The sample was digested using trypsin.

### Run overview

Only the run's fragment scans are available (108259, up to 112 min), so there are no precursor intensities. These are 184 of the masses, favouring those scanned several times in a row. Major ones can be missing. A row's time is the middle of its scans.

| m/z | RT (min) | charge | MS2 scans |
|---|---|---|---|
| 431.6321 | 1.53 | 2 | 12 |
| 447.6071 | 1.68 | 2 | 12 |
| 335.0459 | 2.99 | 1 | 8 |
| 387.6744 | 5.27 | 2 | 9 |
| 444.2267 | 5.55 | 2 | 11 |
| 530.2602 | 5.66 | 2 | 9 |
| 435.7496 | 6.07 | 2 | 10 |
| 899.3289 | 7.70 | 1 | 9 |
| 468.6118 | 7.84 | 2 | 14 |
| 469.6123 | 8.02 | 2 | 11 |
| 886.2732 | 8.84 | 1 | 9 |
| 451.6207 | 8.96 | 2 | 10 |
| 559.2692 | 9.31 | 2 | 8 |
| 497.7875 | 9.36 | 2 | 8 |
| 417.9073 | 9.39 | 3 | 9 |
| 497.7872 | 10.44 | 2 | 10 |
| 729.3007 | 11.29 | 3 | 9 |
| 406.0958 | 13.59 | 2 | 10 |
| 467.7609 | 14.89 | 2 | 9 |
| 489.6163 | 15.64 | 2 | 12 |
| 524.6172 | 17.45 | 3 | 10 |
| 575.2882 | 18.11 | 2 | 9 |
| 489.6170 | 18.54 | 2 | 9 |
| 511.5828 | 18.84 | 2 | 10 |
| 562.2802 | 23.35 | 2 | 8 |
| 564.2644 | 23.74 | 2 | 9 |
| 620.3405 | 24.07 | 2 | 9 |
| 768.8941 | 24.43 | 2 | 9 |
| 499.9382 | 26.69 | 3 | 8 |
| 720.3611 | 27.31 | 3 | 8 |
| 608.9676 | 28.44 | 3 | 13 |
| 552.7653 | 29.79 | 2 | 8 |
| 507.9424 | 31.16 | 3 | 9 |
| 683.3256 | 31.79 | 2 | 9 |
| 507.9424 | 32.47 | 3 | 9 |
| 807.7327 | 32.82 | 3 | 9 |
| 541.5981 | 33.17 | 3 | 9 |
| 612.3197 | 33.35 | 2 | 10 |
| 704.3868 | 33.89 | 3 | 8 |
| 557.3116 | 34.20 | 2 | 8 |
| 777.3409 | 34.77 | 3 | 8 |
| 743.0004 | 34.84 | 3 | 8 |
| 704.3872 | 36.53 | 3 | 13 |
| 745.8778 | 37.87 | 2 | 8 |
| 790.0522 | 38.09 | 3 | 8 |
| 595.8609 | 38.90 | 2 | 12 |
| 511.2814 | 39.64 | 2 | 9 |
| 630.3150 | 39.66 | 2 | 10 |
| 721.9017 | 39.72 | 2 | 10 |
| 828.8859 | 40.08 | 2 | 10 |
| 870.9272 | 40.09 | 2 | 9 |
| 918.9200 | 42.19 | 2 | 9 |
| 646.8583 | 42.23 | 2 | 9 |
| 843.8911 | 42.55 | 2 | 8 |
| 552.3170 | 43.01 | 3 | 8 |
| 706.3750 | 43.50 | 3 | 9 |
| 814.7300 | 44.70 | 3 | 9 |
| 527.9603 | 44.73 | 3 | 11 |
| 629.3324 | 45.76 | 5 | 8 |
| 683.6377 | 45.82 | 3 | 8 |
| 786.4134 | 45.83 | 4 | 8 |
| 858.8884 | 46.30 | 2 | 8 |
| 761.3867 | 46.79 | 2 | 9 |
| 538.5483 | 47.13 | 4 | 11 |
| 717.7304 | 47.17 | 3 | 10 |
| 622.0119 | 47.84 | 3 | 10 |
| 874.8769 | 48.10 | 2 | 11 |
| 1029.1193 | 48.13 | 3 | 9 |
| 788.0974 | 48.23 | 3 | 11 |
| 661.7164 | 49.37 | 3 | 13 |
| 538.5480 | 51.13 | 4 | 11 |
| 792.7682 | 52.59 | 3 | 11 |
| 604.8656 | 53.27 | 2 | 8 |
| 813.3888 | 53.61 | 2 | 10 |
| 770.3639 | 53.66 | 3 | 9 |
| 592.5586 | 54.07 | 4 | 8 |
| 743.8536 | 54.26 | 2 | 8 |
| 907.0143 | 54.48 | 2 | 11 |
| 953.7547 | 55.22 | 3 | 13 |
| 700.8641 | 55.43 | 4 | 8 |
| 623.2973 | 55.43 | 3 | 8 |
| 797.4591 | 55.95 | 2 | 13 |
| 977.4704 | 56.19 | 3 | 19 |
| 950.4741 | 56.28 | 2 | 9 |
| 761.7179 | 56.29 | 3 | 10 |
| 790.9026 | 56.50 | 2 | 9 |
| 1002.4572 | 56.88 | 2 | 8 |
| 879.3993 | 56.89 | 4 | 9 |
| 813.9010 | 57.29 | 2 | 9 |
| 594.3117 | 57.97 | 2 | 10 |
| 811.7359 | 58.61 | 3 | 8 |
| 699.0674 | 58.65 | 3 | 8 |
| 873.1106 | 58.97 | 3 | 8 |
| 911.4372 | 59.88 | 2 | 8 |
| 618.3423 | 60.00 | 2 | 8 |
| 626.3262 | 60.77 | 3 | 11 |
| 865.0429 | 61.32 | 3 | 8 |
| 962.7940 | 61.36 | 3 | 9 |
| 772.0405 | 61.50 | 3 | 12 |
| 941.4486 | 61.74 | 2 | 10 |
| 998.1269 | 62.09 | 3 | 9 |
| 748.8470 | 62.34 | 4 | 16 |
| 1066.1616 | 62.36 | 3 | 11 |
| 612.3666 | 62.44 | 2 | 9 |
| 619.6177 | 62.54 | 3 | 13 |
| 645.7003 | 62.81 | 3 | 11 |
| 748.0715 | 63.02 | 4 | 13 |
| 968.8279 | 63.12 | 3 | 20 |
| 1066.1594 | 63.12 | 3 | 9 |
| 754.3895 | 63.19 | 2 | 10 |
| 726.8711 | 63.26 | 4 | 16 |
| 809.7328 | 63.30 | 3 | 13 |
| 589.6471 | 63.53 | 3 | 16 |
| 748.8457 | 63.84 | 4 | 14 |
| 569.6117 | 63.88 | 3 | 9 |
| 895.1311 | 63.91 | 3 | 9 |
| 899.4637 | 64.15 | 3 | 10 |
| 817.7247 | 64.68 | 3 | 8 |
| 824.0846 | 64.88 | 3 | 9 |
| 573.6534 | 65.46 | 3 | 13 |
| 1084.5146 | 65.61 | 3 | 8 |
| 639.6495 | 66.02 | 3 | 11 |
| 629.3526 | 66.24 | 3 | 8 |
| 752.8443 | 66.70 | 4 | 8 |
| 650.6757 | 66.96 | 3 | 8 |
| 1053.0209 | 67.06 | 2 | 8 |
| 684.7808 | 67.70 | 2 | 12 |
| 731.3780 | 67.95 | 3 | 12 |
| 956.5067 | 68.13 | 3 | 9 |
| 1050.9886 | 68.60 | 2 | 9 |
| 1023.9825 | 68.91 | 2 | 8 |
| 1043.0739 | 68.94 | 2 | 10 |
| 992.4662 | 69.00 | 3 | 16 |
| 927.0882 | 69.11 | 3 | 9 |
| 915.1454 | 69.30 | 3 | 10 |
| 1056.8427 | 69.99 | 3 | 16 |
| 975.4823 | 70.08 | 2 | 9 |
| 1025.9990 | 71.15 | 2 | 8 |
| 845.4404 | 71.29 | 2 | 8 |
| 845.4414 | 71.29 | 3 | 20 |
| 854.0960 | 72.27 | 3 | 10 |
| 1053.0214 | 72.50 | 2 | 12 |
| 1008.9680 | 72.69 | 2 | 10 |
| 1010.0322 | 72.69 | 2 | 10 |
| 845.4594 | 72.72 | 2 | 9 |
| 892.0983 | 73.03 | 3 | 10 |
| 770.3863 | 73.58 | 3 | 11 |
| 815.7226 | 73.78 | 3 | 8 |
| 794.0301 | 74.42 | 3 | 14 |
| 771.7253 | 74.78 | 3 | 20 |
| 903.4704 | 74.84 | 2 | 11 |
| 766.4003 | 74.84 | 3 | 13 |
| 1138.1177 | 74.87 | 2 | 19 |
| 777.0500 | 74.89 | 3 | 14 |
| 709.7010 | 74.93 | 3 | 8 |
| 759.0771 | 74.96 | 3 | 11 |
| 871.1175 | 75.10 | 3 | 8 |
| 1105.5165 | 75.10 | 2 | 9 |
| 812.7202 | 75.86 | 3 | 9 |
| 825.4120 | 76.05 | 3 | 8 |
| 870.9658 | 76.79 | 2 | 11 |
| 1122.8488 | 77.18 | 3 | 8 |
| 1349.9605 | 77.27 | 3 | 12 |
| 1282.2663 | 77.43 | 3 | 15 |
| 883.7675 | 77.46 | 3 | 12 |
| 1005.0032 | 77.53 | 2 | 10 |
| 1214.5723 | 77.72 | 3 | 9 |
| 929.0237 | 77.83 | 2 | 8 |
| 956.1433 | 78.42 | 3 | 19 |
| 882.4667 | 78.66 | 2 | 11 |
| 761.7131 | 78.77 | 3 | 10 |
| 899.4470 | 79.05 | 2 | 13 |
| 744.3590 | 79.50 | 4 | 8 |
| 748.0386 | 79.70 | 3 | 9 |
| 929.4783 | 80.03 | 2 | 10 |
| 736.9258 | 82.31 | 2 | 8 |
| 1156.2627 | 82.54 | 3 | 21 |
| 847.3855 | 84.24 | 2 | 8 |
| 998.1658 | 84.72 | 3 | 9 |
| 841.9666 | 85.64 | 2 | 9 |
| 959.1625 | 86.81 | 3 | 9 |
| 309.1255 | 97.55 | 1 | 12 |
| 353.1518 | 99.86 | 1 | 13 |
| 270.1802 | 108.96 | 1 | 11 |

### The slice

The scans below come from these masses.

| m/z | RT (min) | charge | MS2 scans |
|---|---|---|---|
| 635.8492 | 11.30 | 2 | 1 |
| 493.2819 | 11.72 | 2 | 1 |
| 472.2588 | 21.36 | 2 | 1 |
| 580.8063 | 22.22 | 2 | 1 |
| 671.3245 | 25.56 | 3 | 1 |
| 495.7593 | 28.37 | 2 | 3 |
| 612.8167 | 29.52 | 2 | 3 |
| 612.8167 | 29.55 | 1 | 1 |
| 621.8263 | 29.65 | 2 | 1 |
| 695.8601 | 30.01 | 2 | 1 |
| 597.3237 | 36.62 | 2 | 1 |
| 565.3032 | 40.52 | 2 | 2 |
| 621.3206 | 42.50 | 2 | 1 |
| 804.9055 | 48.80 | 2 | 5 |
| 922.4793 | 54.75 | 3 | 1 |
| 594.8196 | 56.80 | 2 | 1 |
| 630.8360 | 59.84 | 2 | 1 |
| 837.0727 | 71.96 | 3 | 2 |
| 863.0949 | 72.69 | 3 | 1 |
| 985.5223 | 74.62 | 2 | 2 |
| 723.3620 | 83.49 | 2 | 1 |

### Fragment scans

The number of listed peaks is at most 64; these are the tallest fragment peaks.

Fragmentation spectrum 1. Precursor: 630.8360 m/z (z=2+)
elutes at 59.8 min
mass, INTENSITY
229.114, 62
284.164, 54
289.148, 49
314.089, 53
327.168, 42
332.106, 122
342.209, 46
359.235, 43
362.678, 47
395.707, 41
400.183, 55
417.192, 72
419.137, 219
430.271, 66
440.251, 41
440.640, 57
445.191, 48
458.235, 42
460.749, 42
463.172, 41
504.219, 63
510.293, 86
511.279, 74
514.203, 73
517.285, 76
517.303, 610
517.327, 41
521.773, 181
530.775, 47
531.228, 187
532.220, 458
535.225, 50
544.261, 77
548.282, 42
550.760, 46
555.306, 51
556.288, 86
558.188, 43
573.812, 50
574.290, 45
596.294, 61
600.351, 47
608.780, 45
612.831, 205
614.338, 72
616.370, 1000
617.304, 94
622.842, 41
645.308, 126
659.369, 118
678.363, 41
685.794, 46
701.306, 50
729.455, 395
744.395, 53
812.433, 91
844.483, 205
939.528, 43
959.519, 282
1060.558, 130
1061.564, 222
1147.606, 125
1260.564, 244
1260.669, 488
Top candidate: ISTDDIVSALAR (0.99)
Fragment annotation: internal DI (229.114) | b3-H2O+ (284.164) | internal TDD (332.106) | y3-NH3+ (342.209) | y3+ (359.235) | b4+ (417.192) | internal STDD (419.137) | y4+ (430.271) | internal TDDI (445.191) | b5-H2O+ (514.203) | y5+ (517.303) | y10-H2O++ (521.773) | y10++ (530.775) | b5+ (532.220) | y11++ (574.290) | y6+ (616.370) | a6+ (617.304) | b6+ (645.308) | y7+ (729.455) | y8+ (844.483) | y9+ (959.519) | y10+ (1060.558) | y11+ (1147.606) | precursor+ (1260.669)

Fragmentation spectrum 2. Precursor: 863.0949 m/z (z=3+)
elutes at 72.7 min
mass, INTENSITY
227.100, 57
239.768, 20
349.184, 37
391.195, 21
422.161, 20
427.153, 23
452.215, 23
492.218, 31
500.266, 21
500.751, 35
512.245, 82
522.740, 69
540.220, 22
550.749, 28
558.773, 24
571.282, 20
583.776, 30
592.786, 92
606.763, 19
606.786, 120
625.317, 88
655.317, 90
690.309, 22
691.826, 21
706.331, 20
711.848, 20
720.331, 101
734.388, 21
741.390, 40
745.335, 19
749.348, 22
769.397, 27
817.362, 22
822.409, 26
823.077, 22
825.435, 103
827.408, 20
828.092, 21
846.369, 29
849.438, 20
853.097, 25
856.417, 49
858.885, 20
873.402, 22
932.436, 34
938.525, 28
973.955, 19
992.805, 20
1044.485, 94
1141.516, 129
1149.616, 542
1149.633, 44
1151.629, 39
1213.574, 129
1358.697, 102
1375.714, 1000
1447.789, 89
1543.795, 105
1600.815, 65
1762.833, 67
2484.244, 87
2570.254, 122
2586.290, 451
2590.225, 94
Top candidate: FLHTLEDMGPAPEPNLTVLYSSR (0.99)
Fragment annotation: internal PE (227.100) | y3+ (349.184) | y4+ (512.245) | b9++ (522.740) | b10++ (571.282) | b11++ (606.786) | y5+ (625.317) | b12++ (655.317) | b6+ (741.390) | y7+ (825.435) | b7+ (856.417) | b16-NH3++ (873.402) | b17++ (932.436) | y8+ (938.525) | b9+ (1044.485) | b10+ (1141.516) | y10+ (1149.633) | y12-NH3+ (1358.697) | y12+ (1375.714) | y14+ (1543.795) | y15+ (1600.815) | b16+ (1762.833)

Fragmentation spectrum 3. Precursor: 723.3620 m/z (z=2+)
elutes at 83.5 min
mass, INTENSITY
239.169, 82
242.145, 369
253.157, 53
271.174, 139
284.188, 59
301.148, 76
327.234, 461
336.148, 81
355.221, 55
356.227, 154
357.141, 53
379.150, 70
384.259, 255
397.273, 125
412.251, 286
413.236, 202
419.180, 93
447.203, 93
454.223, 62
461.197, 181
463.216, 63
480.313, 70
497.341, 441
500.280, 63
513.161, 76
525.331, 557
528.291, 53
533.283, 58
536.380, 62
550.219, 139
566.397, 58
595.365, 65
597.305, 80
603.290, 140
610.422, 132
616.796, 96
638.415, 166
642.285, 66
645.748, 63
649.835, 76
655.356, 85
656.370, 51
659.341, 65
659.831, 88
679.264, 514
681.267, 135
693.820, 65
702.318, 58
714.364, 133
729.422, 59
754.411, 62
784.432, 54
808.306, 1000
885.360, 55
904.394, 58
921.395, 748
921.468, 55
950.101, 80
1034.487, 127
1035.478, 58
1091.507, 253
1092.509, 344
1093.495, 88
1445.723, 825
Top candidate: AGLLGLLEEMRDE (0.99)
Fragment annotation: b3+ (242.145) | a5+ (384.259) | internal LLGL (397.273) | b5+ (412.251) | internal GLLE (413.236) | y3+ (419.180) | y7++ (461.197) | a6+ (497.341) | b6+ (525.331) | y4+ (550.219) | a7+ (610.422) | b7+ (638.415) | b12++ (649.835) | y11++ (659.341) | y5+ (679.264) | precursor-H2O++ (714.364) | y6+ (808.306) | y7+ (921.395) | y8+ (1034.487) | y9+ (1091.507) | y9+ M+1 (1092.509) | precursor+ (1445.723)

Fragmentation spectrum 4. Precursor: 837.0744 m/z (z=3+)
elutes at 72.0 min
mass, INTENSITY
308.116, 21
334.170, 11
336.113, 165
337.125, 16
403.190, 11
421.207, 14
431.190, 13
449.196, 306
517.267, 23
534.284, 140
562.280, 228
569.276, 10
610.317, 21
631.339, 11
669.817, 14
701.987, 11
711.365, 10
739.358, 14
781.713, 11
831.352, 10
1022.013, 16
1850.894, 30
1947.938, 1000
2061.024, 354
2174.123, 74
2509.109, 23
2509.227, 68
Top candidate: DGYLLPINDAVEPYKDDVVMSR (0.60)
Fragment annotation: b3+ (336.113) | a4+ (421.207) | b4-H2O+ (431.190) | b4+ (449.196) | b5+ (562.280) | internal PINDAV (610.317) | y11++ (669.817) | y18-H2O++ (1022.013) | y16+ (1850.894) | y17+ (1947.938) | y18+ (2061.024) | y19+ (2174.123) | precursor+ (2509.227)

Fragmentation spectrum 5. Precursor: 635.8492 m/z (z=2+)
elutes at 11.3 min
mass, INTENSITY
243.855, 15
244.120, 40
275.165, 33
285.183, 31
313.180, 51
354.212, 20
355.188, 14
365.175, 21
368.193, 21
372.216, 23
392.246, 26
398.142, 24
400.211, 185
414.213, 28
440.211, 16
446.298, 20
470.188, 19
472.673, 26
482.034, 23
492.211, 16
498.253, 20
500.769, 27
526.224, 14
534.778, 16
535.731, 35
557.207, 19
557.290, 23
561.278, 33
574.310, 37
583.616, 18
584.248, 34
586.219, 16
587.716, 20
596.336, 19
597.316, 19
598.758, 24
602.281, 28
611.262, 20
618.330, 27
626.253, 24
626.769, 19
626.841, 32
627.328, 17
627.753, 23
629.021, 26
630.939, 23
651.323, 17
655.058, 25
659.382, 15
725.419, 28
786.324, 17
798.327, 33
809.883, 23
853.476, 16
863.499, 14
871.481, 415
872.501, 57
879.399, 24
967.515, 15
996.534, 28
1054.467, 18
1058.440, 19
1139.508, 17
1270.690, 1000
Top candidate: DKGVPVTEAVQK (0.90)
Fragment annotation: y2+ (275.165) | b4+ (400.211) | internal PVTEA (498.253) | y5-NH3+ (557.290) | y5+ (574.310) | b6+ (596.336) | internal PVTEAV (597.316) | precursor-H2O++ (626.841) | precursor-NH3++ (627.328) | y8-H2O+ (853.476) | y8+ (871.481) | b10+ (996.534) | precursor+ (1270.690)

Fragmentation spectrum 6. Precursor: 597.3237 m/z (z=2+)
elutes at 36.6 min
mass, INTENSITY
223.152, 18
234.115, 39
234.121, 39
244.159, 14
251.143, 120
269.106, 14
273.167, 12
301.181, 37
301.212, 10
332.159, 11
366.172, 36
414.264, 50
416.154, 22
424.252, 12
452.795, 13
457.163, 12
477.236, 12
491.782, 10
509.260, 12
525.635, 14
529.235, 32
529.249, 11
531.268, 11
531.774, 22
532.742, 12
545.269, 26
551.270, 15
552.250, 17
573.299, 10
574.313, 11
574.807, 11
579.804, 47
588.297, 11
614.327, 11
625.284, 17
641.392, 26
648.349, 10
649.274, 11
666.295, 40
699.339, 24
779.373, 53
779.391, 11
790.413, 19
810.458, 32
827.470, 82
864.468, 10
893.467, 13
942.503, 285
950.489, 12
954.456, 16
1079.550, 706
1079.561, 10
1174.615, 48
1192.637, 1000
Top candidate: LHDWNILGPK via the M+1 peak (0.99)
Fragment annotation: a2+ (223.152) | y2+ (244.159) | b2+ (251.143) | y3+ (301.181) | b3+ (366.172) | y4+ (414.264) | internal DWN (416.154) | internal DWNI (529.235) | y9-H2O++ (531.268) | y9-NH3++ (531.774) | b4+ (552.250) | y6+ (641.392) | b5-NH3+ (649.274) | b5+ (666.295) | b6+ (779.391) | y7-NH3+ (810.458) | y7+ (827.470) | y8+ (942.503) | y9+ (1079.561) | precursor+ (1192.637)

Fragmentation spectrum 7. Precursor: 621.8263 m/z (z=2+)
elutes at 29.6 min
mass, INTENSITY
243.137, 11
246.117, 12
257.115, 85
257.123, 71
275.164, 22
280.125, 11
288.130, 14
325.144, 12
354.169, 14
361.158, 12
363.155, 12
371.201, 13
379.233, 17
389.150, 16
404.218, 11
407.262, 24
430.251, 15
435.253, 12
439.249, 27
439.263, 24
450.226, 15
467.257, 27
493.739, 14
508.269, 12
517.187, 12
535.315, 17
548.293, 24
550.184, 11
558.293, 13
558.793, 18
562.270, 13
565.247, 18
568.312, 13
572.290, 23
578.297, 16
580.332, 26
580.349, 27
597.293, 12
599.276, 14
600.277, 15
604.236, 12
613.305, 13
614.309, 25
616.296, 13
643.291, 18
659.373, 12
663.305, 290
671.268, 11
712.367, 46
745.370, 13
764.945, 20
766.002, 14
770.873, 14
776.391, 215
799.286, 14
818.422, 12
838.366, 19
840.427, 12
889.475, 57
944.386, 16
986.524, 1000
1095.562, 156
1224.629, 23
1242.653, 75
Top candidate: AGQPLIDC[Carbamidomethyl]IQK (0.99)
Fragment annotation: b3+ (257.123) | b4+ (354.169) | internal PLID (439.249) | a5+ (439.263) | b5-NH3+ (450.226) | b5+ (467.257) | b6+ (580.349) | precursor-NH3++ (613.305) | y5+ (663.305) | internal PLIDC[Carbamidomethyl]I (712.367) | y6+ (776.391) | b8-NH3+ (838.366) | y7+ (889.475) | y8+ (986.524)

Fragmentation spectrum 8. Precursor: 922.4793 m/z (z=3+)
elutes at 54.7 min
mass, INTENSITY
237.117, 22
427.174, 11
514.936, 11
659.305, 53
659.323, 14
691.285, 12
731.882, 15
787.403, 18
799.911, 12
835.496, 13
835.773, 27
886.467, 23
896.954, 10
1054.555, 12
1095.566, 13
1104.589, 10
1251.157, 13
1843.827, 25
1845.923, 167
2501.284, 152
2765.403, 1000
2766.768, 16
Top candidate: no reliable match

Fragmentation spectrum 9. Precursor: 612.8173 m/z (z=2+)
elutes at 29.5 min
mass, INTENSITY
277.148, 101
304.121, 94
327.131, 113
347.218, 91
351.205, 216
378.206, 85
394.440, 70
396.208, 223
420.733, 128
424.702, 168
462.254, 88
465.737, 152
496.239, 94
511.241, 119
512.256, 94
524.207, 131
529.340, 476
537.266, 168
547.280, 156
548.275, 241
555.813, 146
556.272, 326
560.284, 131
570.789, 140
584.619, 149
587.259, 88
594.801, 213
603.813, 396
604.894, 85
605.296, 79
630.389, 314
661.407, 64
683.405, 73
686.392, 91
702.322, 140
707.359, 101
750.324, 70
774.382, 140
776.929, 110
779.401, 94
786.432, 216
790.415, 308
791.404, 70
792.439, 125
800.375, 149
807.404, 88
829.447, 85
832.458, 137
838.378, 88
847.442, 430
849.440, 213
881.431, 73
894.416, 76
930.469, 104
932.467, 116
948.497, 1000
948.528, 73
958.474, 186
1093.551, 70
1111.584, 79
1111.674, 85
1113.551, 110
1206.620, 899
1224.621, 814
Top candidate: LYTGC[Carbamidomethyl]TAAVLR (0.99)
Fragment annotation: b2+ (277.148) | b3+ (378.206) | y9-H2O++ (465.737) | y5+ (529.340) | y10-H2O++ (547.280) | y10++ (556.272) | precursor-H2O++ (603.813) | y6+ (630.389) | y7+ (790.415) | y8-H2O+ (829.447) | b8+ (838.378) | y8+ (847.442) | y9-H2O+ (930.469) | y9+ (948.497) | y10-H2O+ (1093.551)

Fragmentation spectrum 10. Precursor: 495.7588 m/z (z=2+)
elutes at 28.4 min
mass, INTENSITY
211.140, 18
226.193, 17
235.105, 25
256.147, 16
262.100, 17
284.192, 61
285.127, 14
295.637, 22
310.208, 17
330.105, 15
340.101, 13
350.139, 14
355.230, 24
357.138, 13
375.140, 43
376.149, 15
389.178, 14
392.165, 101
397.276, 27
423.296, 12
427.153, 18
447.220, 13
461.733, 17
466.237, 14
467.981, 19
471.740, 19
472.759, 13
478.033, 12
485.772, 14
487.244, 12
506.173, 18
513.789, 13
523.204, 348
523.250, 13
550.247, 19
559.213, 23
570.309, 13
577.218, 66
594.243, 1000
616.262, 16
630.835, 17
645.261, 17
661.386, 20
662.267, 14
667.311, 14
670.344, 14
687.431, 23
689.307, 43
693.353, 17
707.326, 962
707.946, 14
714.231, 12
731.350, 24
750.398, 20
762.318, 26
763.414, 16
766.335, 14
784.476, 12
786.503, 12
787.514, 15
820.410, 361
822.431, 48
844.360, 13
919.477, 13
Top candidate: AVILAMGC[Carbamidomethyl]R (0.99)
Fragment annotation: b3+ (284.192) | y3-NH3+ (375.140) | y3+ (392.165) | b4+ (397.276) | precursor-NH3++ (487.244) | y4-NH3+ (506.173) | y4+ (523.204) | y5-NH3+ (577.218) | y5+ (594.243) | y6+ (707.326) | y7+ (820.410) | y8+ (919.477)

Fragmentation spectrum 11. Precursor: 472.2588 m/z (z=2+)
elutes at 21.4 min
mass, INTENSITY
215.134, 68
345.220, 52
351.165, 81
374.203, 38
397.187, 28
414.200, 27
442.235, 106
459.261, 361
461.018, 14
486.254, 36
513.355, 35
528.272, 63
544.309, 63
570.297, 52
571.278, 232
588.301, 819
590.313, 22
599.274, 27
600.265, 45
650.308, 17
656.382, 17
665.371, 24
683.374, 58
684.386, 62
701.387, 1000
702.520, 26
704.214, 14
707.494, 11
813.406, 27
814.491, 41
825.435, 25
Top candidate: EILENGLR (0.98)
Fragment annotation: a2+ (215.134) | y3+ (345.220) | y4-NH3+ (442.235) | y4+ (459.261) | y5-H2O+ (570.297) | y5-NH3+ (571.278) | y5+ (588.301) | y6-H2O+ (683.374) | y6+ (701.387)

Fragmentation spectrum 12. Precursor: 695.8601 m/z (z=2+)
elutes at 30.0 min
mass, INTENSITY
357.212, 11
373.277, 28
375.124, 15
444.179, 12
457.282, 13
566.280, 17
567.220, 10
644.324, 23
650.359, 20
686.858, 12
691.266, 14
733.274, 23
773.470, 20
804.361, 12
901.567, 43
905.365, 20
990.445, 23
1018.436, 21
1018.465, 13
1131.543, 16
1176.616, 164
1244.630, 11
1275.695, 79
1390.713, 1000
Top candidate: DVC[Carbamidomethyl]DKDTALLIK (0.99)
Fragment annotation: y3+ (373.277) | b8-H2O++ (444.179) | b10++ (566.280) | precursor-H2O++ (686.858) | b6+ (733.274) | y7+ (773.470) | y8+ (901.567) | b8+ (905.365) | b9+ (1018.465) | b10+ (1131.543) | y10+ (1176.616) | b11+ (1244.630) | y11+ (1275.695) | precursor+ (1390.713)

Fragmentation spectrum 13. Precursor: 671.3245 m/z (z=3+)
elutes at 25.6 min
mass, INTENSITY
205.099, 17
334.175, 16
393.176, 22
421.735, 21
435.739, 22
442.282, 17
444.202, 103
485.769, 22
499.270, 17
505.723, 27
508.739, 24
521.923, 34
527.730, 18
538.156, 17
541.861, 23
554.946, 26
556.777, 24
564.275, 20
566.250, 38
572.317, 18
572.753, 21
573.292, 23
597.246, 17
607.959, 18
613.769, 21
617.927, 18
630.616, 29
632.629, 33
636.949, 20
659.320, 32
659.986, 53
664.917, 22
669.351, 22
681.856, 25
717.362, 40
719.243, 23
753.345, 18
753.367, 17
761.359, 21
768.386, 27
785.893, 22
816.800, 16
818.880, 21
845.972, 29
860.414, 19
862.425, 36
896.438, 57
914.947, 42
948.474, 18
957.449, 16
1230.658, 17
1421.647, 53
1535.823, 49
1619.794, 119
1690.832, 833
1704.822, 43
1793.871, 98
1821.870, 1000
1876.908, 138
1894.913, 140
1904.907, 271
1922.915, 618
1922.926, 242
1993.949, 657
Top candidate: VSEQKPVTAGDLHAEGAMTA (0.98)
Fragment annotation: y4+ (393.176) | b4+ (444.202) | b10++ (499.270) | y11-H2O++ (527.730) | b11++ (556.777) | y13-H2O++ (613.769) | b6+ (669.351) | b13++ (681.856) | b14++ (717.362) | b16+ (1619.794) | b17+ (1690.832) | a18+ (1793.871) | b18+ (1821.870) | y19-H2O+ (1894.913) | b19-H2O+ (1904.907) | b19+ (1922.926)

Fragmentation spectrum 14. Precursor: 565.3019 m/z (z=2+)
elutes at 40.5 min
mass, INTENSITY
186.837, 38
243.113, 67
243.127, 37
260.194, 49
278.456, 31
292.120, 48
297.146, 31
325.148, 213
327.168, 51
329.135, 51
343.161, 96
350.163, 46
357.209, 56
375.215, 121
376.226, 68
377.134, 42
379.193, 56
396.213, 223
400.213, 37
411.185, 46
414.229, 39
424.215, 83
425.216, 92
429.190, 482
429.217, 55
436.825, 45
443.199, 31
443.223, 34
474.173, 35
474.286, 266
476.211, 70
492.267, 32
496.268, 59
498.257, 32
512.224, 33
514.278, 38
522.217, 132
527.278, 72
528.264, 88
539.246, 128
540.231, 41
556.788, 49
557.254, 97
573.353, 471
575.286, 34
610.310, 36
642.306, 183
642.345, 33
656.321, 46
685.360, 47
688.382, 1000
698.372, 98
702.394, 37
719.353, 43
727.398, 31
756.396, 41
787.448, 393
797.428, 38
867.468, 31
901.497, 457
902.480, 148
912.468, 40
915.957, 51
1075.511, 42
Top candidate: EVNVDVVDIK (0.99)
Fragment annotation: y2+ (260.194) | b3-H2O+ (325.148) | b3+ (343.161) | y3-H2O+ (357.209) | y3+ (375.215) | b4-H2O+ (424.215) | y4+ (474.286) | y9-NH3++ (492.267) | b5-H2O+ (539.246) | b5-NH3+ (540.231) | precursor-NH3++ (556.788) | b5+ (557.254) | y5+ (573.353) | b6+ (656.321) | y6+ (688.382) | y7+ (787.448) | y8+ (901.497)

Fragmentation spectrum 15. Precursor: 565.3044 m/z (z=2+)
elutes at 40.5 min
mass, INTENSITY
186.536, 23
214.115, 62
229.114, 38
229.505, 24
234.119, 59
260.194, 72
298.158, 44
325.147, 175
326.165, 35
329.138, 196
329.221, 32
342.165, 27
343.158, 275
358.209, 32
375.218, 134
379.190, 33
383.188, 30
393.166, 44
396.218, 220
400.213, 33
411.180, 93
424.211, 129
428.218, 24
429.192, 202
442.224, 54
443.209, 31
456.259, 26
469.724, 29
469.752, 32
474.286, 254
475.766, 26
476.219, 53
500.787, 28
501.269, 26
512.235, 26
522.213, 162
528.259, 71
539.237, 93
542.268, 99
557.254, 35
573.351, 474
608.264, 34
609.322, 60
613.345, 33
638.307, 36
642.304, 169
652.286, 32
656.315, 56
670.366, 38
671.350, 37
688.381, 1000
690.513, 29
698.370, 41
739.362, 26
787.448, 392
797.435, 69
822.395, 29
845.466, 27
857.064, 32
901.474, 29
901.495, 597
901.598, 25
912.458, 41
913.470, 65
The same precursor as scan 14 and at about the same time. Shared peaks include that scan's b6+, y2+, y3+, y4+, y5+, y6+, y7+ and y8+.
Top candidate: EVNVDVVDIK (0.99)
Fragment annotation: internal VN (214.115) | b2+ (229.114) | y2+ (260.194) | b3-H2O+ (325.147) | b3+ (343.158) | y3+ (375.218) | b4-H2O+ (424.211) | internal DVVD (429.192) | b4+ (442.224) | y4+ (474.286) | y9++ (500.787) | b5-H2O+ (539.237) | b5+ (557.254) | y5+ (573.351) | b6-H2O+ (638.307) | b6+ (656.315) | y6-H2O+ (670.366) | y6-NH3+ (671.350) | y6+ (688.381) | y7+ (787.448) | y8+ (901.495)

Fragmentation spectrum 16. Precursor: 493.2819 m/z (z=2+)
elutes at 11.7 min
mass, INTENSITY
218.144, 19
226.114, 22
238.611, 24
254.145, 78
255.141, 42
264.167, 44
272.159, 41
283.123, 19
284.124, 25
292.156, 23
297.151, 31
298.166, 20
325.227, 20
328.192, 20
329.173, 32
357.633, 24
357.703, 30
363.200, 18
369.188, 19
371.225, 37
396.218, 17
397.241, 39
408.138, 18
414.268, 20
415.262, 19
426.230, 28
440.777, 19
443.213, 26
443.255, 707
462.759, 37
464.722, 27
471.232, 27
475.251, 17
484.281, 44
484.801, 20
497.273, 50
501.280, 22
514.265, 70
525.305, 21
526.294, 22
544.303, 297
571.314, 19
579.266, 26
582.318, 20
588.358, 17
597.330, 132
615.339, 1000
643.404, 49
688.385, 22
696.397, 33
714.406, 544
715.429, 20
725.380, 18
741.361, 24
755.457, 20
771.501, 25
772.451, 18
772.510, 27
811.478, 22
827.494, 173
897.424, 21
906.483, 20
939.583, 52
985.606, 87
Top candidate: GTLVATPQAK (0.99)
Fragment annotation: internal PQ (226.114) | b3-H2O+ (254.145) | b3+ (272.159) | internal PQA (297.151) | y3-H2O+ (328.192) | y7++ (357.703) | b4+ (371.225) | y4-NH3+ (426.230) | y4+ (443.255) | precursor-H2O++ (484.281) | y5-H2O+ (526.294) | y5+ (544.303) | y6-H2O+ (597.330) | y6+ (615.339) | y7-H2O+ (696.397) | y7+ (714.406) | y8+ (827.494)

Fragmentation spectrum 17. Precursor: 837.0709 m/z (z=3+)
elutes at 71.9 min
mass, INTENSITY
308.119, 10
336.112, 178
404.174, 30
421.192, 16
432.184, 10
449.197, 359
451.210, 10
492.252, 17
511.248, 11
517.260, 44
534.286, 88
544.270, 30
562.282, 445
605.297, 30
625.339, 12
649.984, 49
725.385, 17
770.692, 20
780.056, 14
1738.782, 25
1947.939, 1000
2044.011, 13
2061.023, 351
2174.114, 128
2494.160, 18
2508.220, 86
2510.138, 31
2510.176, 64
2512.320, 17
Top candidate: DGYLLPINDAVEPYKDDVVMSR (0.60)
Fragment annotation: a3+ (308.119) | b3+ (336.112) | b4+ (449.197) | y4+ (492.252) | internal PINDA (511.248) | a5+ (534.286) | b5-H2O+ (544.270) | b5+ (562.282) | y10++ (605.297) | y17+ (1947.939) | y18-NH3+ (2044.011) | y18+ (2061.023) | y19+ (2174.114)

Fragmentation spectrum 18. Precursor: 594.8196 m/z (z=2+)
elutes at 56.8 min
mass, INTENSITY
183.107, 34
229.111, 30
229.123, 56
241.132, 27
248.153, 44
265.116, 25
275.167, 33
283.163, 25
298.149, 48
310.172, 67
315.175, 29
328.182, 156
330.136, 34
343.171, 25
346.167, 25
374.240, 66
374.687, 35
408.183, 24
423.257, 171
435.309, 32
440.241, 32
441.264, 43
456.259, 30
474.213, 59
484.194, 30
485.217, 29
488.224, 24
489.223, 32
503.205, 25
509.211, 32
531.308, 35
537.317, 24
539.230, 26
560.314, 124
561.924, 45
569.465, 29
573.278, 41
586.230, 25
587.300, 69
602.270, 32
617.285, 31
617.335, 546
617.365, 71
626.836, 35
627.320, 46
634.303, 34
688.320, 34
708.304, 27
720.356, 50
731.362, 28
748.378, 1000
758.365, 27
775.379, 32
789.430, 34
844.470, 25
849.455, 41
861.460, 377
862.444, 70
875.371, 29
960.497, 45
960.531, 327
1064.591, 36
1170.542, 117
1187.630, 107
Top candidate: EVVLMGWVQK (0.99)
Fragment annotation: y2+ (275.167) | b3-H2O+ (310.172) | b3+ (328.182) | internal GWV (343.171) | y3+ (374.240) | y6++ (374.687) | b4-H2O+ (423.257) | b4+ (441.264) | internal MGWV (474.213) | internal LMGW (488.224) | y4+ (560.314) | y5+ (617.335) | y6-NH3+ (731.362) | y6+ (748.378) | y7+ (861.460) | y8+ (960.531)

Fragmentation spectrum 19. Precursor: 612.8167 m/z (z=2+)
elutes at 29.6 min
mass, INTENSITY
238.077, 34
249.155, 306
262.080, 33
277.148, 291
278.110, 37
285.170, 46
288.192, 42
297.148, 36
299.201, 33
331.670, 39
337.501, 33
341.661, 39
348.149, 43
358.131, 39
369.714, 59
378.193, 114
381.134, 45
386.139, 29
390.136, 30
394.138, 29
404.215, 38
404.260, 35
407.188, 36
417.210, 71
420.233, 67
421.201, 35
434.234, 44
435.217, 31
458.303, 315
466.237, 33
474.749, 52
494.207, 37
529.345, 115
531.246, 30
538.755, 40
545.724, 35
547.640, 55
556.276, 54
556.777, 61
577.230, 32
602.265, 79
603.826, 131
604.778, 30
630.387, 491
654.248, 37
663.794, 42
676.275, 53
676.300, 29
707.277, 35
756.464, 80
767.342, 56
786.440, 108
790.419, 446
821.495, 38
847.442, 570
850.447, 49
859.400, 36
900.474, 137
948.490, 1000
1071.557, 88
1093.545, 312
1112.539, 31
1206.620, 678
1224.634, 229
The same precursor as scan 9 and at about the same time. Recurring here: that scan's b2+, y5+, y6+, y7+, y8+, y9+ and y10++.
Top candidate: LYTGC[Carbamidomethyl]TAAVLR (0.99)
Fragment annotation: a2+ (249.155) | b2+ (277.148) | b3+ (378.193) | b4-H2O+ (417.210) | b4+ (435.217) | y4+ (458.303) | y9-NH3++ (466.237) | y9++ (474.749) | y5+ (529.345) | y10++ (556.276) | y10++ M+1 (556.777) | b5-H2O+ (577.230) | precursor-H2O++ (603.826) | y6+ (630.387) | b7+ (767.342) | y7+ (790.419) | y8+ (847.442) | y9+ (948.490) | y10-H2O+ (1093.545) | precursor+ (1224.634)

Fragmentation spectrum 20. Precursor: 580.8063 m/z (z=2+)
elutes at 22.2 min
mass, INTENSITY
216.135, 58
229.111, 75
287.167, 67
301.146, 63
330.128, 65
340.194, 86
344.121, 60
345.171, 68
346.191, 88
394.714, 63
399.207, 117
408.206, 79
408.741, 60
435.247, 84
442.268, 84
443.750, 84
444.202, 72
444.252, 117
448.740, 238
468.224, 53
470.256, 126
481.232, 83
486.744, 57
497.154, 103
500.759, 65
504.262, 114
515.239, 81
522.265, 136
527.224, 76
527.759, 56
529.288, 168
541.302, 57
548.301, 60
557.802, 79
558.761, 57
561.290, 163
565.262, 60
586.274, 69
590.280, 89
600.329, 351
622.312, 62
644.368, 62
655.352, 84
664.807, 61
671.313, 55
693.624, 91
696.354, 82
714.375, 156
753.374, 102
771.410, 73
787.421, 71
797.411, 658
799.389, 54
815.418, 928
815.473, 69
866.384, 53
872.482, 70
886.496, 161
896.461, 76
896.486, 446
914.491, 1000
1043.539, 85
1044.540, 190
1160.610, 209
Top candidate: SKIEAAGGTVEV (0.99)
Fragment annotation: b2+ (216.135) | y3+ (346.191) | b9-H2O++ (399.207) | b9++ (408.206) | b10-H2O++ (448.740) | y5+ (504.262) | b11++ (522.265) | b5+ (529.288) | y6+ (561.290) | b6+ (600.329) | b8-H2O+ (696.354) | b8+ (714.375) | a9+ (787.421) | b9-H2O+ (797.411) | b9+ (815.418) | a10+ (886.496) | b10-H2O+ (896.486) | b10+ (914.491) | b11+ (1043.539) | precursor+ (1160.610)

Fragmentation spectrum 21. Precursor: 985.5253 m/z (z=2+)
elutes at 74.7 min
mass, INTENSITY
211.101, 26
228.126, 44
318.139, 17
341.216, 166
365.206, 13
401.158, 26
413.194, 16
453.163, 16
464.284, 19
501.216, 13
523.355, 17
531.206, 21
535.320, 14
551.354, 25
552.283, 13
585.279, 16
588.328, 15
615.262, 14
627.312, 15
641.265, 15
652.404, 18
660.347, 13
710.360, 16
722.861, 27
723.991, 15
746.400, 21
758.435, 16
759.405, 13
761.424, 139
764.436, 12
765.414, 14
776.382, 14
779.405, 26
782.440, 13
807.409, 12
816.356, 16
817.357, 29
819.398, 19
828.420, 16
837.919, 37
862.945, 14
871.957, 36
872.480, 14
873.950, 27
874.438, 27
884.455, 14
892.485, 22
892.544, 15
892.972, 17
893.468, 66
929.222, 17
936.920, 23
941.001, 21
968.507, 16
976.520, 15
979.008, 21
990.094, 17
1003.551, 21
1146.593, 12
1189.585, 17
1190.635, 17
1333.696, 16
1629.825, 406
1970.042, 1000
Top candidate: LNIPLTEWNQPLHVQPA (0.98)
Fragment annotation: b3+ (341.216) | a5+ (523.355) | b5+ (551.354) | internal PLTEW (627.312) | b6+ (652.404) | y12++ (710.360) | y7+ (761.424) | y15-H2O++ (862.945) | y15++ (871.957) | y8-NH3+ (872.480) | b15++ (892.485) | b16++ (941.001) | precursor-H2O++ (976.520) | y9+ (1003.551) | y14+ (1629.825) | precursor+ (1970.042)

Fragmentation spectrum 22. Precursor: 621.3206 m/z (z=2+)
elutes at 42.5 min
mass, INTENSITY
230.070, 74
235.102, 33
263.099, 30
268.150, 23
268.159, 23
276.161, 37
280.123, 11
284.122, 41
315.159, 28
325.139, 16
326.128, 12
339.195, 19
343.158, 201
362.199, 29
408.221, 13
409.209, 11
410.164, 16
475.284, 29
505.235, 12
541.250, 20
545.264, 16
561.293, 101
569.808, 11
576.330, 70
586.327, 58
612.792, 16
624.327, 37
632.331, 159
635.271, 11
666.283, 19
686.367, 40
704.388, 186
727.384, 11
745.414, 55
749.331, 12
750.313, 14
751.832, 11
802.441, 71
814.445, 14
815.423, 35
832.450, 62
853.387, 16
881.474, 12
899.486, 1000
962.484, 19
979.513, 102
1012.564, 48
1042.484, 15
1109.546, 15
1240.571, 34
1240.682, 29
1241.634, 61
Top candidate: NDIPGIAGIDTR (0.99)
Fragment annotation: y2+ (276.161) | a3+ (315.159) | b3-NH3+ (326.128) | b3+ (343.158) | y5+ (561.293) | y6+ (632.331) | y7+ (745.414) | y8+ (802.441) | y9-H2O+ (881.474) | y9+ (899.486) | y10+ (1012.564) | precursor+ (1241.634)

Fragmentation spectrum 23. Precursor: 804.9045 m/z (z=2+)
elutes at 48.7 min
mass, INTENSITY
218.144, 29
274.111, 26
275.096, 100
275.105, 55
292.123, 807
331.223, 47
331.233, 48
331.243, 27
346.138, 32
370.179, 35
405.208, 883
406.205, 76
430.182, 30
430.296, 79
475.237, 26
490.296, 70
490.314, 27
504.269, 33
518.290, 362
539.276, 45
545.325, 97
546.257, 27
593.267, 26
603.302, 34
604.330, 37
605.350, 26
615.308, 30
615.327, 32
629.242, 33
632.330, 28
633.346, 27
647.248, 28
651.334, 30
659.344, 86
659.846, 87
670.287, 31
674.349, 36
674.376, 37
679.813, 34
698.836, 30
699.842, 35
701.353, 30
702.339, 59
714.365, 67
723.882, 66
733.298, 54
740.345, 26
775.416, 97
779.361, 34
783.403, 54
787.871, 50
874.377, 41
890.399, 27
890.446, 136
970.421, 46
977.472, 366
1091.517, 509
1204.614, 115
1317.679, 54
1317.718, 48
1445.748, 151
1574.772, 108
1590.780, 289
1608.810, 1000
Top candidate: YQLINSDTEDVLAK (0.99)
Fragment annotation: y2+ (218.144) | b2-H2O+ (274.111) | b2-NH3+ (275.105) | b2+ (292.123) | y3+ (331.233) | b3+ (405.208) | y4+ (430.296) | a4+ (490.296) | b4+ (518.290) | y5+ (545.325) | y10++ (546.257) | b5-NH3+ (615.308) | b5+ (632.330) | y12++ (659.344) | y12++ M+1 (659.846) | y6+ (674.376) | b6-H2O+ (701.353) | b6-NH3+ (702.339) | y13-H2O++ (714.365) | y7+ (775.416) | y8+ (890.446) | y9+ (977.472) | y10+ (1091.517) | y11+ (1204.614) | y12+ (1317.679) | y13+ (1445.748) | precursor+ (1608.810)

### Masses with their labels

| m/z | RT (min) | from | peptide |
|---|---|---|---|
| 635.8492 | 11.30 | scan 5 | DKGVPVTEAVQK |
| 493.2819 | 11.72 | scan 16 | GTLVATPQAK |
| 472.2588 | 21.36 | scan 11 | EILENGLR |
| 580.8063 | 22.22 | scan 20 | SKIEAAGGTVEV |
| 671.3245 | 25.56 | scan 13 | VSEQKPVTAGDLHAEGAMTA |
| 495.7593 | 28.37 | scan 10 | AVILAMGC[Carbamidomethyl]R |
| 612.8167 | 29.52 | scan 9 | LYTGC[Carbamidomethyl]TAAVLR |
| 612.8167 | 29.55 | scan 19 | LYTGC[Carbamidomethyl]TAAVLR |
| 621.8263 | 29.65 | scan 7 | AGQPLIDC[Carbamidomethyl]IQK |
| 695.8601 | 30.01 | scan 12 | DVC[Carbamidomethyl]DKDTALLIK |
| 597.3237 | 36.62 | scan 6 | LHDWNILGPK via the M+1 peak |
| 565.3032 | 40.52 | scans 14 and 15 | EVNVDVVDIK |
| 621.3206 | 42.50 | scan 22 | NDIPGIAGIDTR |
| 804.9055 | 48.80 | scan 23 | YQLINSDTEDVLAK |
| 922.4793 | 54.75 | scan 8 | unassigned |
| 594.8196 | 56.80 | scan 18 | EVVLMGWVQK |
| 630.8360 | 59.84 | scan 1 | ISTDDIVSALAR |
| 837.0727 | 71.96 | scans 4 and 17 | DGYLLPINDAVEPYKDDVVMSR (uncertain) |
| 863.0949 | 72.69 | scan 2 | FLHTLEDMGPAPEPNLTVLYSSR |
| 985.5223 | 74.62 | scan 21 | LNIPLTEWNQPLHVQPA |
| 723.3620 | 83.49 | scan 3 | AGLLGLLEEMRDE |